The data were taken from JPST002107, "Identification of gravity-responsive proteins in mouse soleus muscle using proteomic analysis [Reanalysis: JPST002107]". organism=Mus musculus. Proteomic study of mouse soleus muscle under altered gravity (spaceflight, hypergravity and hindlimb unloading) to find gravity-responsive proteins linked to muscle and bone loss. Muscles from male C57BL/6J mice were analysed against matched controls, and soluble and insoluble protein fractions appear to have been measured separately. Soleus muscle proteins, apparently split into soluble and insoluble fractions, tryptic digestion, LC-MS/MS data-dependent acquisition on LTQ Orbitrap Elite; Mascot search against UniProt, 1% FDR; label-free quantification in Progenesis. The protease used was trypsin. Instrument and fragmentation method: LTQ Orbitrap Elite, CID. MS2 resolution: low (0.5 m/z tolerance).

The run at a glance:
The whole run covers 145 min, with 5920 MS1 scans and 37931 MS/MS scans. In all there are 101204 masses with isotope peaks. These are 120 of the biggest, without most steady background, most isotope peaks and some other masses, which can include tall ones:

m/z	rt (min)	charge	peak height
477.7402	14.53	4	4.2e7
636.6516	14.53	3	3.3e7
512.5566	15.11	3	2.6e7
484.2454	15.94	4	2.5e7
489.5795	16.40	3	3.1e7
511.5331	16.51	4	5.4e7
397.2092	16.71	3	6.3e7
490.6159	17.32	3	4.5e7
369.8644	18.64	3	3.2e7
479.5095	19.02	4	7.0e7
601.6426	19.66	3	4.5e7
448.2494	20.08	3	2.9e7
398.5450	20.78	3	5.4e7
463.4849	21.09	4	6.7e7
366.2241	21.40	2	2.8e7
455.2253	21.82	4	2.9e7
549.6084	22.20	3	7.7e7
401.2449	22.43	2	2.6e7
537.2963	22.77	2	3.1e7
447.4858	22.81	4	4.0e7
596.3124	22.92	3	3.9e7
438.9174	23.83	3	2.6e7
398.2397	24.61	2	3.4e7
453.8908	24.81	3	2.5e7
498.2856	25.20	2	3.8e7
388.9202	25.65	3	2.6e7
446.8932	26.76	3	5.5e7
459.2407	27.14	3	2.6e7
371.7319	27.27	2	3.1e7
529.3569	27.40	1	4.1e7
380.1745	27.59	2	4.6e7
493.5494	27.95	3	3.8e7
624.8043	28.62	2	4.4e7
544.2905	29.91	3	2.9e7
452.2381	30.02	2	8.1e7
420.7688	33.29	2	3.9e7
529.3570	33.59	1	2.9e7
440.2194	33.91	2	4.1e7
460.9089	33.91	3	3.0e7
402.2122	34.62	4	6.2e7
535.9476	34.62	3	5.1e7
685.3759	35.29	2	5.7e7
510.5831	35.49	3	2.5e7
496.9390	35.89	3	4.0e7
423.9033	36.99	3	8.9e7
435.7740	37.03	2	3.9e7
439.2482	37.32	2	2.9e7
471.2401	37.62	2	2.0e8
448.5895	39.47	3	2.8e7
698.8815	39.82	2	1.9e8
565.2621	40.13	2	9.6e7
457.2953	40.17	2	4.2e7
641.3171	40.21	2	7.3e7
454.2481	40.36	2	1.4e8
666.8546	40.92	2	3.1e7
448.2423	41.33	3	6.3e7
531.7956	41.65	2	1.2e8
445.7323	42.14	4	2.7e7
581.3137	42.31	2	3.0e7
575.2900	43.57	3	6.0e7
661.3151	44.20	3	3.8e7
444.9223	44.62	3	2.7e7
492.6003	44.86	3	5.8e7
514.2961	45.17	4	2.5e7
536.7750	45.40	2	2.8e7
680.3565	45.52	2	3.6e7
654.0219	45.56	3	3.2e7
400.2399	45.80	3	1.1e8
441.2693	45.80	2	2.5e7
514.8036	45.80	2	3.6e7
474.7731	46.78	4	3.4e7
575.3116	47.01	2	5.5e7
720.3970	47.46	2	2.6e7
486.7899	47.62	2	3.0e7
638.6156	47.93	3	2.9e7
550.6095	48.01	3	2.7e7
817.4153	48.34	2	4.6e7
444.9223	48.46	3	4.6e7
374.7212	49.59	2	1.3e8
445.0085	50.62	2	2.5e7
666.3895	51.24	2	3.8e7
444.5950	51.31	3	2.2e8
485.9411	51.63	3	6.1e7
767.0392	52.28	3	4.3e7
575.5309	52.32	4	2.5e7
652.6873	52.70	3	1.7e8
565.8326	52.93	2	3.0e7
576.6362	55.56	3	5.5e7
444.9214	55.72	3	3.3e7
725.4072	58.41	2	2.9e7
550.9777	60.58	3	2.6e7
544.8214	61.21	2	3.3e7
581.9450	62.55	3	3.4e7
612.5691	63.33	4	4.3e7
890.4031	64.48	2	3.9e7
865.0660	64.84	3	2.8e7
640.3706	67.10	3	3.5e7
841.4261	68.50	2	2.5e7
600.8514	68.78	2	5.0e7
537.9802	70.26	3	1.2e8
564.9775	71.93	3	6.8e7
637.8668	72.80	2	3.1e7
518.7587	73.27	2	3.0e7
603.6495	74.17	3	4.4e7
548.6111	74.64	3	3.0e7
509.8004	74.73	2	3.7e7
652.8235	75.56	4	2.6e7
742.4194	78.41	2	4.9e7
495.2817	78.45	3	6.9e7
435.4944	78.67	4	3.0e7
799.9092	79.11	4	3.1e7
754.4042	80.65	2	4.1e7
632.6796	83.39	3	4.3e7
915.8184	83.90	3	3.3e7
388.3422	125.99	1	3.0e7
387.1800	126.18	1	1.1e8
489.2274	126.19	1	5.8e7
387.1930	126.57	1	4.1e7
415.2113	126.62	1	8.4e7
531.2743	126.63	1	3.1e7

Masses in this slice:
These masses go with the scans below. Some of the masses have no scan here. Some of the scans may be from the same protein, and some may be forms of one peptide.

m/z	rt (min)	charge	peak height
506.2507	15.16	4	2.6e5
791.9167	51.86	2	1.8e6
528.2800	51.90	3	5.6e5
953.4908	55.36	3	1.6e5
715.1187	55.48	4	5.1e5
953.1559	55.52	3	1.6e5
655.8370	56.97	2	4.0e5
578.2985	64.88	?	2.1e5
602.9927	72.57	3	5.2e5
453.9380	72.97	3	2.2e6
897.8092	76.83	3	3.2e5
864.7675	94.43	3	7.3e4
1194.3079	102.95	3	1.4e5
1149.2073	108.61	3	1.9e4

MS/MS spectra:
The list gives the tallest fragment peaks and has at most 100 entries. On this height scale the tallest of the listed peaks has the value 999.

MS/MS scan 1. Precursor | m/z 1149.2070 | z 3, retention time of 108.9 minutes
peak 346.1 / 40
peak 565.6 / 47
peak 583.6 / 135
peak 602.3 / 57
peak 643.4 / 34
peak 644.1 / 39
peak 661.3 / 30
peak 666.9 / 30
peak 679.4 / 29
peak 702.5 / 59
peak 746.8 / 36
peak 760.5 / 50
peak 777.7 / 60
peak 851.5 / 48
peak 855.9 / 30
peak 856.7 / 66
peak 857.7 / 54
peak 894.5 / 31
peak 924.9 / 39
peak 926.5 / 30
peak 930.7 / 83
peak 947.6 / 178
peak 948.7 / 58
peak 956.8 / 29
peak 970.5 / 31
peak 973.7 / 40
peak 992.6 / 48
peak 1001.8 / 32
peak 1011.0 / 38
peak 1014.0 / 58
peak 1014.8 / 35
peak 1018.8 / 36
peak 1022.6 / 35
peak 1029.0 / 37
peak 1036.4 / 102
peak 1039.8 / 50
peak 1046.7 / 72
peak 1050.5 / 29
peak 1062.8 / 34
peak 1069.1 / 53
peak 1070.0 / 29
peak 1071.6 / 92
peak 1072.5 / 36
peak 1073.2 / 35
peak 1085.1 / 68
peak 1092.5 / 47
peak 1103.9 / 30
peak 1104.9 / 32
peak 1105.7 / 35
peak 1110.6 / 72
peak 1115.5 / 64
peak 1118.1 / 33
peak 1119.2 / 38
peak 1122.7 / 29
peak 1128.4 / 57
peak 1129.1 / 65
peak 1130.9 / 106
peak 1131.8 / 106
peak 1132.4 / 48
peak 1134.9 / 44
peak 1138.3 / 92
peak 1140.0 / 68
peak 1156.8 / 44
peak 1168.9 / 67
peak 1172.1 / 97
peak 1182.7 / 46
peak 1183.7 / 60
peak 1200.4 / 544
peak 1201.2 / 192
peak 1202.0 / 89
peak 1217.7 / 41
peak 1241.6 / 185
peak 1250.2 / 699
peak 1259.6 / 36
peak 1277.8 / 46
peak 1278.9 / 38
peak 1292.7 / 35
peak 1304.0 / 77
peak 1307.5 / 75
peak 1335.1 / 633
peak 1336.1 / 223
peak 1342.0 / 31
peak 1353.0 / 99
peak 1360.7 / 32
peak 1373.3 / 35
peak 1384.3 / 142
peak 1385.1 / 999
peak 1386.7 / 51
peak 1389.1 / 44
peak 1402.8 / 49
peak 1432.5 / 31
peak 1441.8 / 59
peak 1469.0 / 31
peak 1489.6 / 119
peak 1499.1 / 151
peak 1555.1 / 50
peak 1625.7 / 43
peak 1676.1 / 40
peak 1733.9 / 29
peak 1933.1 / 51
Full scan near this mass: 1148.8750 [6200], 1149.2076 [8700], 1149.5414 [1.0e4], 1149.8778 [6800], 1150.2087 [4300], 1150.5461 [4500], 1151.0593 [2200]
Annotation: y5 (583.6), y8 (856.7), y11 (1217.7), y21^2 (1172.1), y22^2 (1200.4), y23^2 (1250.2), y25^2 (1335.1), y26^2 (1385.1), y29^2 (1555.1), b7 (777.7), b9 (947.6), b10 (1046.7), b11 (1103.9), b13 (1304.0), y28-H2O^2 (1489.6), b7-NH3 (760.5), b9-NH3 (930.7), b9 iso1 (948.7)
Proposed peptide: SSYLNIVGLVGSIDN(deam)DFC(cam)GTDM(ox)TIGTDSALHR
How sure: more likely than not

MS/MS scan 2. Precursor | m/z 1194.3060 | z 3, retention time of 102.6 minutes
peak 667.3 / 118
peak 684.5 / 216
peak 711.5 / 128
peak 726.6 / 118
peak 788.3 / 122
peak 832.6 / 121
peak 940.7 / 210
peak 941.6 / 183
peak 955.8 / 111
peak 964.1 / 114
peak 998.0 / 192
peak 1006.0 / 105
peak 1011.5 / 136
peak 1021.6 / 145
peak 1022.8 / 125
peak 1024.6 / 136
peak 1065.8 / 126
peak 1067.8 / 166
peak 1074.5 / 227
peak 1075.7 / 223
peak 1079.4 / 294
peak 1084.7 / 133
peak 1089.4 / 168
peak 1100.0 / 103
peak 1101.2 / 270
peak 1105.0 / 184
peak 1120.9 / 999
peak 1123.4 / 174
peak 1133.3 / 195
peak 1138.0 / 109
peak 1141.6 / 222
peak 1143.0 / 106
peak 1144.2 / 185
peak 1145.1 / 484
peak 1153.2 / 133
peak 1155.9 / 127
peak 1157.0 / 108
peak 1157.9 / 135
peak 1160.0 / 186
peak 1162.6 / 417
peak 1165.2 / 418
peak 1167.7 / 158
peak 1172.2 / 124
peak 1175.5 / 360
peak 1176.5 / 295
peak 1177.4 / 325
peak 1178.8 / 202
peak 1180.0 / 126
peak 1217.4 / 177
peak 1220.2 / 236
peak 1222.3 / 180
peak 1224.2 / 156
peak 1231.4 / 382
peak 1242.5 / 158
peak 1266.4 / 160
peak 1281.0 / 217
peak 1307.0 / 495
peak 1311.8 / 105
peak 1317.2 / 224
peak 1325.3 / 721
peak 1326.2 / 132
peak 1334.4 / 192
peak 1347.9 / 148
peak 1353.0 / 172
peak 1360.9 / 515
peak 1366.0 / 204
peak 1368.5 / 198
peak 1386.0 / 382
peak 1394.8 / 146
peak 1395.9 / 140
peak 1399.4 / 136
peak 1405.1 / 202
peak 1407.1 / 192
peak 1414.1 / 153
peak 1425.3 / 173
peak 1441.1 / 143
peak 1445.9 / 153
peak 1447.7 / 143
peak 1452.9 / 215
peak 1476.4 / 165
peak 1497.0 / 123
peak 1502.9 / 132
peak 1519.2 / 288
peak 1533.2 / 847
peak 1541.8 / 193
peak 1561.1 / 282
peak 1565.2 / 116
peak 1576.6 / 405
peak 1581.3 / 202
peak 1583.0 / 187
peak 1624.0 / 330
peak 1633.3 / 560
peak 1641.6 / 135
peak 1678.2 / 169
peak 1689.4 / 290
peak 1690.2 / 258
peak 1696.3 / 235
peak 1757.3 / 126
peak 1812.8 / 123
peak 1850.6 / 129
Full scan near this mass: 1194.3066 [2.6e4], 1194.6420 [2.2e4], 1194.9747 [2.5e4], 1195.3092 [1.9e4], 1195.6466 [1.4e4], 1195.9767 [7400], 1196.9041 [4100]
Annotation: y23^2 (1165.2), y27^2 (1334.4), y34^2 (1678.2), b25^2 (1231.4), b27^2 (1325.3), b28^2 (1360.9), b29^2 (1441.1), b30^2 (1476.4), b31^2 (1533.2), b32^2 (1576.6), b33^2 (1633.3), b34^2 (1689.4), b33-H2O^2 (1624.0), b22^2 or y33-H2O^3 (1089.4)
Proposed peptide: LIASVADDEAAVPNNKITVVGVGQVGMAC(cam)AISILGK
How sure: highly likely

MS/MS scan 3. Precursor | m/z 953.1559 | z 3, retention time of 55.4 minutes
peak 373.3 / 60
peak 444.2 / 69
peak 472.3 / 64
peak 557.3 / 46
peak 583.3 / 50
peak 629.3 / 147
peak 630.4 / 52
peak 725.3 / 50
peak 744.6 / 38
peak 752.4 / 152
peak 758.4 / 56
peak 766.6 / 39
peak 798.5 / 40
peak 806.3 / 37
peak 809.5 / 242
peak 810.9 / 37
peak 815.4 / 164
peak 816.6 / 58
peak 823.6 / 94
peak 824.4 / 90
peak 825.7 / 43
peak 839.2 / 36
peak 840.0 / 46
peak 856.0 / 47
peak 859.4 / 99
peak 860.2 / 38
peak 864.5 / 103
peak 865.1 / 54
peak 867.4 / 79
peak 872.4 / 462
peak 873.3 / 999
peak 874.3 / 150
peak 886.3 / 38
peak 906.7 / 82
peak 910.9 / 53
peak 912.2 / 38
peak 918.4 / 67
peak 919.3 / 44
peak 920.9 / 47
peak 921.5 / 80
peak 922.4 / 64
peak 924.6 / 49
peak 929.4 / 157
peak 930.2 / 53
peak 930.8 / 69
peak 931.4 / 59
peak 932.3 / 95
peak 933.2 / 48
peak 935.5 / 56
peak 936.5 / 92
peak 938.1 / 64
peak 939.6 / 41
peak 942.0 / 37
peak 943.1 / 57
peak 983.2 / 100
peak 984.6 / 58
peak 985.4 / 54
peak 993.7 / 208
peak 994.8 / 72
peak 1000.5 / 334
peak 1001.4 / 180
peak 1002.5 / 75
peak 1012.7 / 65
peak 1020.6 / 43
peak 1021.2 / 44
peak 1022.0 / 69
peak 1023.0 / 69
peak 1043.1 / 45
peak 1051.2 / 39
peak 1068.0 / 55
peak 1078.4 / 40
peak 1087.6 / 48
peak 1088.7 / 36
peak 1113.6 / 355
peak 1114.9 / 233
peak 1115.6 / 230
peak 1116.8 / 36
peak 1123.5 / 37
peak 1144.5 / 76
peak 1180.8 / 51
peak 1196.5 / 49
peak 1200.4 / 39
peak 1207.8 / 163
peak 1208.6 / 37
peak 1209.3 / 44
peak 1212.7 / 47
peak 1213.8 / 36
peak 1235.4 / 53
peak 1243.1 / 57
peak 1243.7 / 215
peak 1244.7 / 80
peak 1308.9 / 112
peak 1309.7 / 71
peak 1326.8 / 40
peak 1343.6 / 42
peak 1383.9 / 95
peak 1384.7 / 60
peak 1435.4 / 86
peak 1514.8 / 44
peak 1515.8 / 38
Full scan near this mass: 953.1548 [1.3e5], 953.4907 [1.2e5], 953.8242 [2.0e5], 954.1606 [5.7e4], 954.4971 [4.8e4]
Annotation: y3 (373.3), y4 (444.2), y6 (629.3), y7 (758.4), y8 (815.4), y9 (872.4), y10 (1000.5), y11 (1113.6), y12 (1212.7), y15 (1514.8), y24^2 (1308.9), b7 (725.3), b11 (1180.8), b14^2 (766.6), b15^2 (823.6), b16^2 (873.3), b18^2 (993.7), b21^2 (1114.9), b23^2 (1207.8), b24^2 (1243.1), b9-NH3 (935.5), b17^2 or y26^3 (929.4), y6 iso1 (630.4), y8 iso1 (816.6), y10 iso1 (1001.4), y12 iso1 (1213.8), y15 iso1 (1515.8)
Proposed peptide: AGIPKEEVKEVYMGNVIQGGEGQAPTR
How sure: almost certain

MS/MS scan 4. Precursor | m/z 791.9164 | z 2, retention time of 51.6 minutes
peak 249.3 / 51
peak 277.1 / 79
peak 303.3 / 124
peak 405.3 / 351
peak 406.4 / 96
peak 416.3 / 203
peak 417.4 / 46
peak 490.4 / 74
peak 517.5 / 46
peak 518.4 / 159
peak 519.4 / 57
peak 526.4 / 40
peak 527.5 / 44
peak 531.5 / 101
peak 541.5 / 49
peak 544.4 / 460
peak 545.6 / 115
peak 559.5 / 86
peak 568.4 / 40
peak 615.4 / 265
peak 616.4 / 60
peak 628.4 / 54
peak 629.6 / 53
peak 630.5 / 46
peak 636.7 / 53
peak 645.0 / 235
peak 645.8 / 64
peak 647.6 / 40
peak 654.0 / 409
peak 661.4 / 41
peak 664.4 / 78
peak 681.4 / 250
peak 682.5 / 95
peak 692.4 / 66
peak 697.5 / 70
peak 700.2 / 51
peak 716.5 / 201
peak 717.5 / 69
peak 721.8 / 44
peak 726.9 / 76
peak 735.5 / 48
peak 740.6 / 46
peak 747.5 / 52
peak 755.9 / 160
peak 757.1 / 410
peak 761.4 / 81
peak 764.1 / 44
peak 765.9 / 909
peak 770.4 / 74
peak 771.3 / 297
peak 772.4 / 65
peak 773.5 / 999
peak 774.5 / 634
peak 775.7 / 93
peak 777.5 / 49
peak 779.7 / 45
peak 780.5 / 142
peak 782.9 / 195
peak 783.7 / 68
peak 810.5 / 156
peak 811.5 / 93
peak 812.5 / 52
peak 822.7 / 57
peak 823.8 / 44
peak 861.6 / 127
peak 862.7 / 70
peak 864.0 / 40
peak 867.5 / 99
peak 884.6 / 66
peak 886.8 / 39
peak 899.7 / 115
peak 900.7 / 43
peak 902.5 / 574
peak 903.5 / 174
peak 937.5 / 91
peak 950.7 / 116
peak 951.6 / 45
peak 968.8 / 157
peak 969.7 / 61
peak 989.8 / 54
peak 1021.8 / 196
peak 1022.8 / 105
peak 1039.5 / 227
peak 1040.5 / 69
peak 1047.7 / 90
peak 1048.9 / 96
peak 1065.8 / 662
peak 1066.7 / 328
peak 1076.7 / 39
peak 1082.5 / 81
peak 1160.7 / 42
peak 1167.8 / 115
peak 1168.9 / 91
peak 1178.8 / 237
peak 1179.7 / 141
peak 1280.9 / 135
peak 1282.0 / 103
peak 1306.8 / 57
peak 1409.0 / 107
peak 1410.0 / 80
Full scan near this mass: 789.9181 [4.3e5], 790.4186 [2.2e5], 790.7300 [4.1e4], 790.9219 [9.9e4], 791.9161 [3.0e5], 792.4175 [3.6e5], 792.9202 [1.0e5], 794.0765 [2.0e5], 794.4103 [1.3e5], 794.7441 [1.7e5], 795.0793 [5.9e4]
Annotation: y2 (303.3), y3 (416.3), y4 (544.4), y5 (615.4), y6 (716.5), y7 (773.5), y8 (902.5), y9 (1065.8), y10 (1178.8), y11 (1306.8), y11^2 (654.0), y12^2 (735.5), b2 (277.1), b3 (405.3), b4 (518.4), b5 (681.4), b6 (810.5), b7 (867.5), b9 (1039.5), b10 (1167.8), y4-H2O (526.4), y8-H2O (884.6), y10-H2O (1160.7), y11-H2O^2 (645.0), b5-NH3 (664.4), a2 (249.3), a4 (490.4), prec-H2O^2 (782.9), b3 iso1 (406.4), y3 iso1 (417.4), b4 iso1 (519.4), y4 iso1 (545.6), y5 iso1 (616.4), b5 iso1 (682.5), y6 iso1 (717.5), y7 iso1 (774.5), b6 iso1 (811.5), y8 iso1 (903.5), b9 iso1 (1040.5), y9 iso1 (1066.7), b10 iso1 (1168.9), y10 iso1 (1179.7)
Proposed peptide: IYQIYEGTAQIQR
How sure: almost certain

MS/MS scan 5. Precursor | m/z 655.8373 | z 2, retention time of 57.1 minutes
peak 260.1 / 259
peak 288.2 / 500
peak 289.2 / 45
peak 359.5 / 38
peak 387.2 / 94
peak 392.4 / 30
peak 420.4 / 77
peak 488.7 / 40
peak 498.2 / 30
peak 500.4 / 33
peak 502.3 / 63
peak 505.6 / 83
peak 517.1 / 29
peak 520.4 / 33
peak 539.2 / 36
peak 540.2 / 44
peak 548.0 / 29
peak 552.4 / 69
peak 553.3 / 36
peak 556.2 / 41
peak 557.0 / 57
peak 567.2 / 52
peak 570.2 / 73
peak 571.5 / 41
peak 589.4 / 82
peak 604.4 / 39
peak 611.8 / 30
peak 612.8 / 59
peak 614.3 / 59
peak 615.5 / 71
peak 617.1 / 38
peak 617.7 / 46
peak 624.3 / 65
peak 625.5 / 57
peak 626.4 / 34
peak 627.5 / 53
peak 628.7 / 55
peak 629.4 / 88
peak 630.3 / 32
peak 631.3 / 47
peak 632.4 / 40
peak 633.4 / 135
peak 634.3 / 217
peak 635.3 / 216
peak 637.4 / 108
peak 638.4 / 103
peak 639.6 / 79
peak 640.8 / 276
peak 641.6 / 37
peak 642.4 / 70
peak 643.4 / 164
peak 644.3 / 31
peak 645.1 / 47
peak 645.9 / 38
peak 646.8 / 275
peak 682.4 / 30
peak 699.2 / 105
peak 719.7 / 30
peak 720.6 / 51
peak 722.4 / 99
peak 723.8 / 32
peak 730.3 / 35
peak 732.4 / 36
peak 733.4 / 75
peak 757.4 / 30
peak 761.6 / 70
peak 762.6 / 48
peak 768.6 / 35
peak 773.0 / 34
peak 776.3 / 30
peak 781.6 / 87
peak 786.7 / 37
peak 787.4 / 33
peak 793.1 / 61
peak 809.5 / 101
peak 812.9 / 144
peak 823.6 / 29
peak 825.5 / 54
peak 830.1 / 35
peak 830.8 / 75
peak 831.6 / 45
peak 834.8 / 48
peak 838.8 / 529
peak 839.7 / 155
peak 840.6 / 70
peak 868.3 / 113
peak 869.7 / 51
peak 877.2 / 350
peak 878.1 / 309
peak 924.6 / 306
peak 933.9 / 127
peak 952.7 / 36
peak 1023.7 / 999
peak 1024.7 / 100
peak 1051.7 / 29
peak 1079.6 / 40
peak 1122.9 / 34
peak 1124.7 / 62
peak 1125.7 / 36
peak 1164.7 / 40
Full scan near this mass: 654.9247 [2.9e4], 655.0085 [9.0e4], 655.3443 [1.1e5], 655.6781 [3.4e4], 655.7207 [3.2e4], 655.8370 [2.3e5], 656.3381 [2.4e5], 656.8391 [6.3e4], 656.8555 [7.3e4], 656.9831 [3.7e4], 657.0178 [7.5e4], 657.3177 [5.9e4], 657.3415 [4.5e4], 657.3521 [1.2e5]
Annotation: y6 (722.4), y7 (809.5), y8 (924.6), y9 (1023.7), b2 (288.2), b3 (387.2), b4 (502.3), b5 (589.4), b10 (1164.7), y5-H2O (633.4), y5-NH3 (634.3), b6-H2O (642.4), a2 or y2 (260.1), prec-H2O^2 (646.8), y9 iso1 (1024.7)
Proposed peptide: (cam)-MVVDSAYEVIK
How sure: about even
Other candidates: M(cam)VVDSAYEVIK, less likely
Localization is not certain.

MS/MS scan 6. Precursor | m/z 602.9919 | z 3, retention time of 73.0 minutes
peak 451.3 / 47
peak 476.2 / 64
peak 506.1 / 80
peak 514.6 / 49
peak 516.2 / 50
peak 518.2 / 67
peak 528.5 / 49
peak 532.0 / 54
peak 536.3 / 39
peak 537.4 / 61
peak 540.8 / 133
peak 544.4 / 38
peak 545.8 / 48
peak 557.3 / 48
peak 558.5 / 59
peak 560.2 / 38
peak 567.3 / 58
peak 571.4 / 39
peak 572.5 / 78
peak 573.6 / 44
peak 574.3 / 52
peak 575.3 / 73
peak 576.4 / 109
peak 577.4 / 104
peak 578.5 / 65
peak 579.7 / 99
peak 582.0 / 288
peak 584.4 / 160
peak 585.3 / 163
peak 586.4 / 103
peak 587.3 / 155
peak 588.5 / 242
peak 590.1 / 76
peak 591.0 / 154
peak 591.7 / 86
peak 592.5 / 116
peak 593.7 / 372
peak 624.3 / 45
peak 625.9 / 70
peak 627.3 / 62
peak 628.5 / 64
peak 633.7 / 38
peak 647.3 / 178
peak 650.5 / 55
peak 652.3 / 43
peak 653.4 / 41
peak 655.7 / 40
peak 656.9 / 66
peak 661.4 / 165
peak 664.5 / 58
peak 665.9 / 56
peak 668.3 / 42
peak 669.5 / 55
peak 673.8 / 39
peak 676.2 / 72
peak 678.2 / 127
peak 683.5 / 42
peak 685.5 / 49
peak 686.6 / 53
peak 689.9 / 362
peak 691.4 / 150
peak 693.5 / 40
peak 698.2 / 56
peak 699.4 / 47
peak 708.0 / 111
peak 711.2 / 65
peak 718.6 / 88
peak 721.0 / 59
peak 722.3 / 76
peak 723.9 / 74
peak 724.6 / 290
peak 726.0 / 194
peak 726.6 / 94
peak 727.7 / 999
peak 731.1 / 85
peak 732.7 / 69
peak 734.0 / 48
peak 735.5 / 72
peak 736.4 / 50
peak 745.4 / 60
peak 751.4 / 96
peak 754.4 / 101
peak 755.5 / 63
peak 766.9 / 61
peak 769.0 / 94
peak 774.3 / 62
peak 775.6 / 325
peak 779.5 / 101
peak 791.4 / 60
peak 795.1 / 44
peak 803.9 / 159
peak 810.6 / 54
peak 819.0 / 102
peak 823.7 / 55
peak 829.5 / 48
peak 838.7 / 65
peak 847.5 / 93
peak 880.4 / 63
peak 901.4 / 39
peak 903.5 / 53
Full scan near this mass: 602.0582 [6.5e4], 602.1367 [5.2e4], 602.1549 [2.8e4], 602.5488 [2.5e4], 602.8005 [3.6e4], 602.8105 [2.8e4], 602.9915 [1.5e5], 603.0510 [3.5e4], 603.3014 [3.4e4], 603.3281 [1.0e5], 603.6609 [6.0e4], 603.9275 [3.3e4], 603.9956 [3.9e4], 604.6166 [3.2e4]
Annotation: nothing assigned
Proposed peptide: unknown

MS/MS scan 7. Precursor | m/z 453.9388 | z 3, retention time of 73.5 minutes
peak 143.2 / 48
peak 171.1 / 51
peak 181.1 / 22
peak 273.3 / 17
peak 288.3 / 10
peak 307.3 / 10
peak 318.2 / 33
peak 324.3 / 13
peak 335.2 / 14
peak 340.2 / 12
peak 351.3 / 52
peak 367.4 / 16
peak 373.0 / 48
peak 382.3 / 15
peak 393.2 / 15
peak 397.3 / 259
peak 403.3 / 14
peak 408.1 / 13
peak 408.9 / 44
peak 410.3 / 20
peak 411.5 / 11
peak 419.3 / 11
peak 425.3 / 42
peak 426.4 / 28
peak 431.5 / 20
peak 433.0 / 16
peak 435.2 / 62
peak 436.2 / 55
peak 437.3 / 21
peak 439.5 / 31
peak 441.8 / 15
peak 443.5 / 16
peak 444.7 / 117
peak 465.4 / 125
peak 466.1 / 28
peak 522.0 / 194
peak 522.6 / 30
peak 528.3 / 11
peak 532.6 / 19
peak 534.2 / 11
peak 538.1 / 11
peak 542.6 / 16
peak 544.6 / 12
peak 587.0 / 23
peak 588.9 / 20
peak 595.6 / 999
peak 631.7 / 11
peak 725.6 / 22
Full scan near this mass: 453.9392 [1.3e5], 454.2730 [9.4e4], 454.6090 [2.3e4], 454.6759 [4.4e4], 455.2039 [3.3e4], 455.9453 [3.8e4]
Annotation: y6^2 (351.3), y7^2 (408.9), y8^2 (465.4), y9^2 (522.0), y10^2 (595.6), y10^3 (397.3), b2 (171.1), b3 (318.2), b4 (431.5), a2 (143.2)
Proposed peptide: GLFIIDDKGILR
How sure: more likely than not
Other candidates: GLFIIDAK(cm)GVLR, less likely
More than one peptide fits the precursor and some of the fragments.

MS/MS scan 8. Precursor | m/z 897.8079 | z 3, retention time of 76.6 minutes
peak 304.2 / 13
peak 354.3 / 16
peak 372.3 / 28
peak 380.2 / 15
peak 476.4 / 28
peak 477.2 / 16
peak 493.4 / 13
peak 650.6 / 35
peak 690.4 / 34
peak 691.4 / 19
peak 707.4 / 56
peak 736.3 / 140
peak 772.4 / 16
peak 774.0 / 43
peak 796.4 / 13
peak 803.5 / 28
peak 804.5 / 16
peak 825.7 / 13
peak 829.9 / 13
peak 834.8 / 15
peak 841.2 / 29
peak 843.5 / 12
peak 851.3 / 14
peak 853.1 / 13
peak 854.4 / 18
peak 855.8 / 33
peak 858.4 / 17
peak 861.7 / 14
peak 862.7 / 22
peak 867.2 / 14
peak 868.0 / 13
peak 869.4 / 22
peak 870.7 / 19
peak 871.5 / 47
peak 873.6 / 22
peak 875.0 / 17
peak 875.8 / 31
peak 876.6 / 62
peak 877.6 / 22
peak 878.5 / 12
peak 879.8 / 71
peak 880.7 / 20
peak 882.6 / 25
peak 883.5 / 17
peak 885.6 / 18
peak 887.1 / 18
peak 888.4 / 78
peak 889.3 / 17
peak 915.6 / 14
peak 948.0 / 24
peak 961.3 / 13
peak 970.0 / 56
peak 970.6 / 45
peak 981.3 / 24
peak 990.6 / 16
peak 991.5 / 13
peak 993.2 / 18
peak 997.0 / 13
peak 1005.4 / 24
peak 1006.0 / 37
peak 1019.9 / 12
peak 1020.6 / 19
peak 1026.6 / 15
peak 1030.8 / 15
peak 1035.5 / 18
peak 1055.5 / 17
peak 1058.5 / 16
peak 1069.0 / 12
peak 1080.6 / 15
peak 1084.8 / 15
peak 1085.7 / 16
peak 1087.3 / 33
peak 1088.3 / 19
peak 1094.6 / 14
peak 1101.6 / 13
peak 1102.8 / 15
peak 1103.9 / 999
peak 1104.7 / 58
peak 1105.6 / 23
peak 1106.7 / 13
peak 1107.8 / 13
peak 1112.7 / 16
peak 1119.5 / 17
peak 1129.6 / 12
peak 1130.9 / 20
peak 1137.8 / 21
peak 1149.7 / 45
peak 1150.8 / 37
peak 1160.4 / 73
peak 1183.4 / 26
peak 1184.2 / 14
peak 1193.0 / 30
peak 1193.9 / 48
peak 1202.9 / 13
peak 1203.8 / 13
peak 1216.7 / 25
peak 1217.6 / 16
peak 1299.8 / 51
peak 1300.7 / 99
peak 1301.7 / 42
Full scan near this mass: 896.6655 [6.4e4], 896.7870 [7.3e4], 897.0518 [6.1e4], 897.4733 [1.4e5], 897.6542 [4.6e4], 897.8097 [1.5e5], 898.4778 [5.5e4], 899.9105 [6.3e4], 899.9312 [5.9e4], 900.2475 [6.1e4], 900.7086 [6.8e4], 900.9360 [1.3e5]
Annotation: y16^2 (970.0), y19^2 (1103.9), y21^2 (1216.7), b3 (372.3), b13^2 or y19^3 (736.3)
Proposed peptide: EEIIPVAPEYDKSGEYPFPLIKR selected as M+1
How sure: highly likely

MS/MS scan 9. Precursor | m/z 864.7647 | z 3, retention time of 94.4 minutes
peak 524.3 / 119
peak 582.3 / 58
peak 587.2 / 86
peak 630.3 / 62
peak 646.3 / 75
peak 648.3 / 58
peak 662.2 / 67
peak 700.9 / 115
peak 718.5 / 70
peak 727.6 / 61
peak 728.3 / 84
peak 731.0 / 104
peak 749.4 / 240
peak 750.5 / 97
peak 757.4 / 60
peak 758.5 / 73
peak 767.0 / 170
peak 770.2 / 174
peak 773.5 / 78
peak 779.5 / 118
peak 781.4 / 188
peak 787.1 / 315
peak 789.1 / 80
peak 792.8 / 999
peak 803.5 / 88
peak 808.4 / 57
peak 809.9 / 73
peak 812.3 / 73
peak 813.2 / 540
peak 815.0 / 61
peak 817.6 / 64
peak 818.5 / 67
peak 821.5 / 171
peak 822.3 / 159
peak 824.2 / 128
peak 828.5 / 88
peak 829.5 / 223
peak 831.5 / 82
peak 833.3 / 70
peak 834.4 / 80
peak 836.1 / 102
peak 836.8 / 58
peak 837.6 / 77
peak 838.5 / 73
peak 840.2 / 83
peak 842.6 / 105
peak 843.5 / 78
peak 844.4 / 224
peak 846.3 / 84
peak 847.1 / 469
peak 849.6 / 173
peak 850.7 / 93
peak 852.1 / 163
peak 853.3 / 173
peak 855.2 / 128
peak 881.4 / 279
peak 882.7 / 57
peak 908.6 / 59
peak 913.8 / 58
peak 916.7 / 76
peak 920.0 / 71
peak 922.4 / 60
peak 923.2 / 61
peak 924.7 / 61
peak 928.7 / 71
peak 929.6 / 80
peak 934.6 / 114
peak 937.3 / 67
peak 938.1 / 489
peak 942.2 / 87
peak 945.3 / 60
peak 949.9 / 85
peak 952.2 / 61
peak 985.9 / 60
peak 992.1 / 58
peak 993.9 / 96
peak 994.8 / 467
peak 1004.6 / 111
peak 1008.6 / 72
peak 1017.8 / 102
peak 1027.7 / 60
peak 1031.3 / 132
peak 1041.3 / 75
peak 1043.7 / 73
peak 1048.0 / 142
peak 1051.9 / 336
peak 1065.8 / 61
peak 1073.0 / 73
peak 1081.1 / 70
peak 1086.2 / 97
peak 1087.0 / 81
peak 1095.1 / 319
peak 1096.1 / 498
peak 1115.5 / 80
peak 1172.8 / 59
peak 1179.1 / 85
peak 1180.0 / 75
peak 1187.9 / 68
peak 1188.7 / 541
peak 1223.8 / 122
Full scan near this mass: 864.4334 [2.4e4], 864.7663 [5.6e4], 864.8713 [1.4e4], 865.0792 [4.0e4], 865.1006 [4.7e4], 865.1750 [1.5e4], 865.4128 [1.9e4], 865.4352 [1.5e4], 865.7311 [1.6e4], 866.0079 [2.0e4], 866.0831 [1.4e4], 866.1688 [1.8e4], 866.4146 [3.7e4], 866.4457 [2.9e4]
Annotation: y6 (648.3), y7 (749.4), y10^2 (524.3), y14^2 (767.0), y16^2 (881.4), y17^2 (938.1), y18^2 (994.8), y19^2 (1051.9), y21^2 (1188.7), b7 (831.5), b8 (945.3), b22^2 (1223.8), y8-H2O (844.4), y21^3 or b14-H2O^2 (792.8), y7 iso1 (750.5)
Proposed peptide: SEWSDLLNDLQ(deam)KDGKITAEEATK
How sure: more likely than not
Other candidates: SEWSDLLN(deam)DLQKDGKITAEEATK, less likely
Localization is not certain.

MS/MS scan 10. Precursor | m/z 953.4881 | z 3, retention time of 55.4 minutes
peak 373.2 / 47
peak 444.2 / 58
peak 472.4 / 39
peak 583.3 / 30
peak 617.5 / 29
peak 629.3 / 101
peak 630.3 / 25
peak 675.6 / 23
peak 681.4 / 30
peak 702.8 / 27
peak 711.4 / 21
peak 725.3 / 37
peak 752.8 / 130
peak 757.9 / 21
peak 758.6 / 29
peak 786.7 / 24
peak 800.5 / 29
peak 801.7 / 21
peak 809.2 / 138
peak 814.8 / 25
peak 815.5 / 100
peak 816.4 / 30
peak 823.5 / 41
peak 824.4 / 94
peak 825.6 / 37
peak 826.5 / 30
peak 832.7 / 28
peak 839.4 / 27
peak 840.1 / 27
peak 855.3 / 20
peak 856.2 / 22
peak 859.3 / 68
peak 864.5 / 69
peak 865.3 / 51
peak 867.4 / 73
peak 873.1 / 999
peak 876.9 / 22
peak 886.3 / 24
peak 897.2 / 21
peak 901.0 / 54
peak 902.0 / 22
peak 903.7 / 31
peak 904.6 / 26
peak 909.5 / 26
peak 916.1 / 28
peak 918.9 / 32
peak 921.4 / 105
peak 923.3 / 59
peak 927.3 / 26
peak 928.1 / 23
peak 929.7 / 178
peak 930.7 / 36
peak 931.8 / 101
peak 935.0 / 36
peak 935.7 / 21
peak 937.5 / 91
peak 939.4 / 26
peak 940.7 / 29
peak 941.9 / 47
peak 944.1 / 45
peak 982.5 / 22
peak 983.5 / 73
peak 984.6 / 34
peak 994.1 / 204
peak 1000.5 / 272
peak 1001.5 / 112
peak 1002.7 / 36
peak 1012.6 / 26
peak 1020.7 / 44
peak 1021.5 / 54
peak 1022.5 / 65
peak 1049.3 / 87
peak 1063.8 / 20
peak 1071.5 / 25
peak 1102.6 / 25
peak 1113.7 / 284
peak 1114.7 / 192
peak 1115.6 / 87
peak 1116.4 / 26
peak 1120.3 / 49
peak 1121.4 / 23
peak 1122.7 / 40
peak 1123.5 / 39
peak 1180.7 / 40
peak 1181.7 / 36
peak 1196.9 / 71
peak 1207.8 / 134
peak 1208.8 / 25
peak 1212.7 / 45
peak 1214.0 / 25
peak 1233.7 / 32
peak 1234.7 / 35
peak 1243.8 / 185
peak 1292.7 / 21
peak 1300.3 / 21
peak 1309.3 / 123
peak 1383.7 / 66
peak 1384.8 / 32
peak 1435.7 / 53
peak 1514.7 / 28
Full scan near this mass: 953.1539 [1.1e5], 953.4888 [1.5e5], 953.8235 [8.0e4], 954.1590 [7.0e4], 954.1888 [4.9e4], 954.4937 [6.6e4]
Annotation: y3 (373.2), y4 (444.2), y6 (629.3), y8 (815.5), y10 (1000.5), y11 (1113.7), y12 (1212.7), y14 (1383.7), b7 (725.3), b8 (824.4), b11 (1180.7), b23^2 (1207.8), b16^2 or y24^3 (873.1), b17^2 or y26^3 (929.7), y6 iso1 (630.3), y8 iso1 (816.4), b8 iso1 (825.6), y10 iso1 (1001.5), y11 iso1 (1114.7), b11 iso1 (1181.7), y14 iso1 (1384.8)
Proposed peptide: AGIPKEEVKEVYMGNVIQGGEGQAPTR selected as M+1
How sure: less likely
Other candidates: AGIPKEEVKEVYMGN(deam)VIQGGEGQAPTR, less likely; AGIPKEEVKEVYMGNVIQ(deam)GGEGQAPTR, less likely

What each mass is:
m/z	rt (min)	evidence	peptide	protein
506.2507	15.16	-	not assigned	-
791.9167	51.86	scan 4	IYQIYEGTAQIQR	Acadm
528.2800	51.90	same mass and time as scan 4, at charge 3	IYQIYEGTAQIQR	Acadm
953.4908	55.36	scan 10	AGIPKEEVKEVYMGNVIQGGEGQAPTR selected as M+1 (only a guess)	Acat1, if the peptide is right
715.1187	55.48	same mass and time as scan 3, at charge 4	AGIPKEEVKEVYMGNVIQGGEGQAPTR	Acat1
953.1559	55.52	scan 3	AGIPKEEVKEVYMGNVIQGGEGQAPTR	Acat1
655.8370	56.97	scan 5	(cam)-MVVDSAYEVIK (site uncertain)	Ldhb
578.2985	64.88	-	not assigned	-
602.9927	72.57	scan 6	not assigned	-
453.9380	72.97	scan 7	GLFIIDDKGILR (uncertain)	Prdx1, if the peptide is right
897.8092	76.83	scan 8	EEIIPVAPEYDKSGEYPFPLIKR selected as M+1	Acadm
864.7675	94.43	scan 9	SEWSDLLNDLQ(deam)KDGKITAEEATK (site uncertain)	Pfkm
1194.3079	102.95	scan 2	LIASVADDEAAVPNNKITVVGVGQVGMAC(cam)AISILGK	Ldhb
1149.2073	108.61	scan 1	SSYLNIVGLVGSIDN(deam)DFC(cam)GTDM(ox)TIGTDSALHR (uncertain)	Pfkm, if the peptide is right

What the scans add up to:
- Scans 2 and 5: 2 peptides of L-lactate dehydrogenase B chain (Ldhb, P16125). These scans cover residues 8-43 and 234-244 of its 334 residues.
- Scans 4 and 8: 2 peptides of Medium-chain specific acyl-CoA dehydrogenase, mitochondrial (Acadm, P45952). These scans cover residues 58-80 and 396-408 of its 421 residues.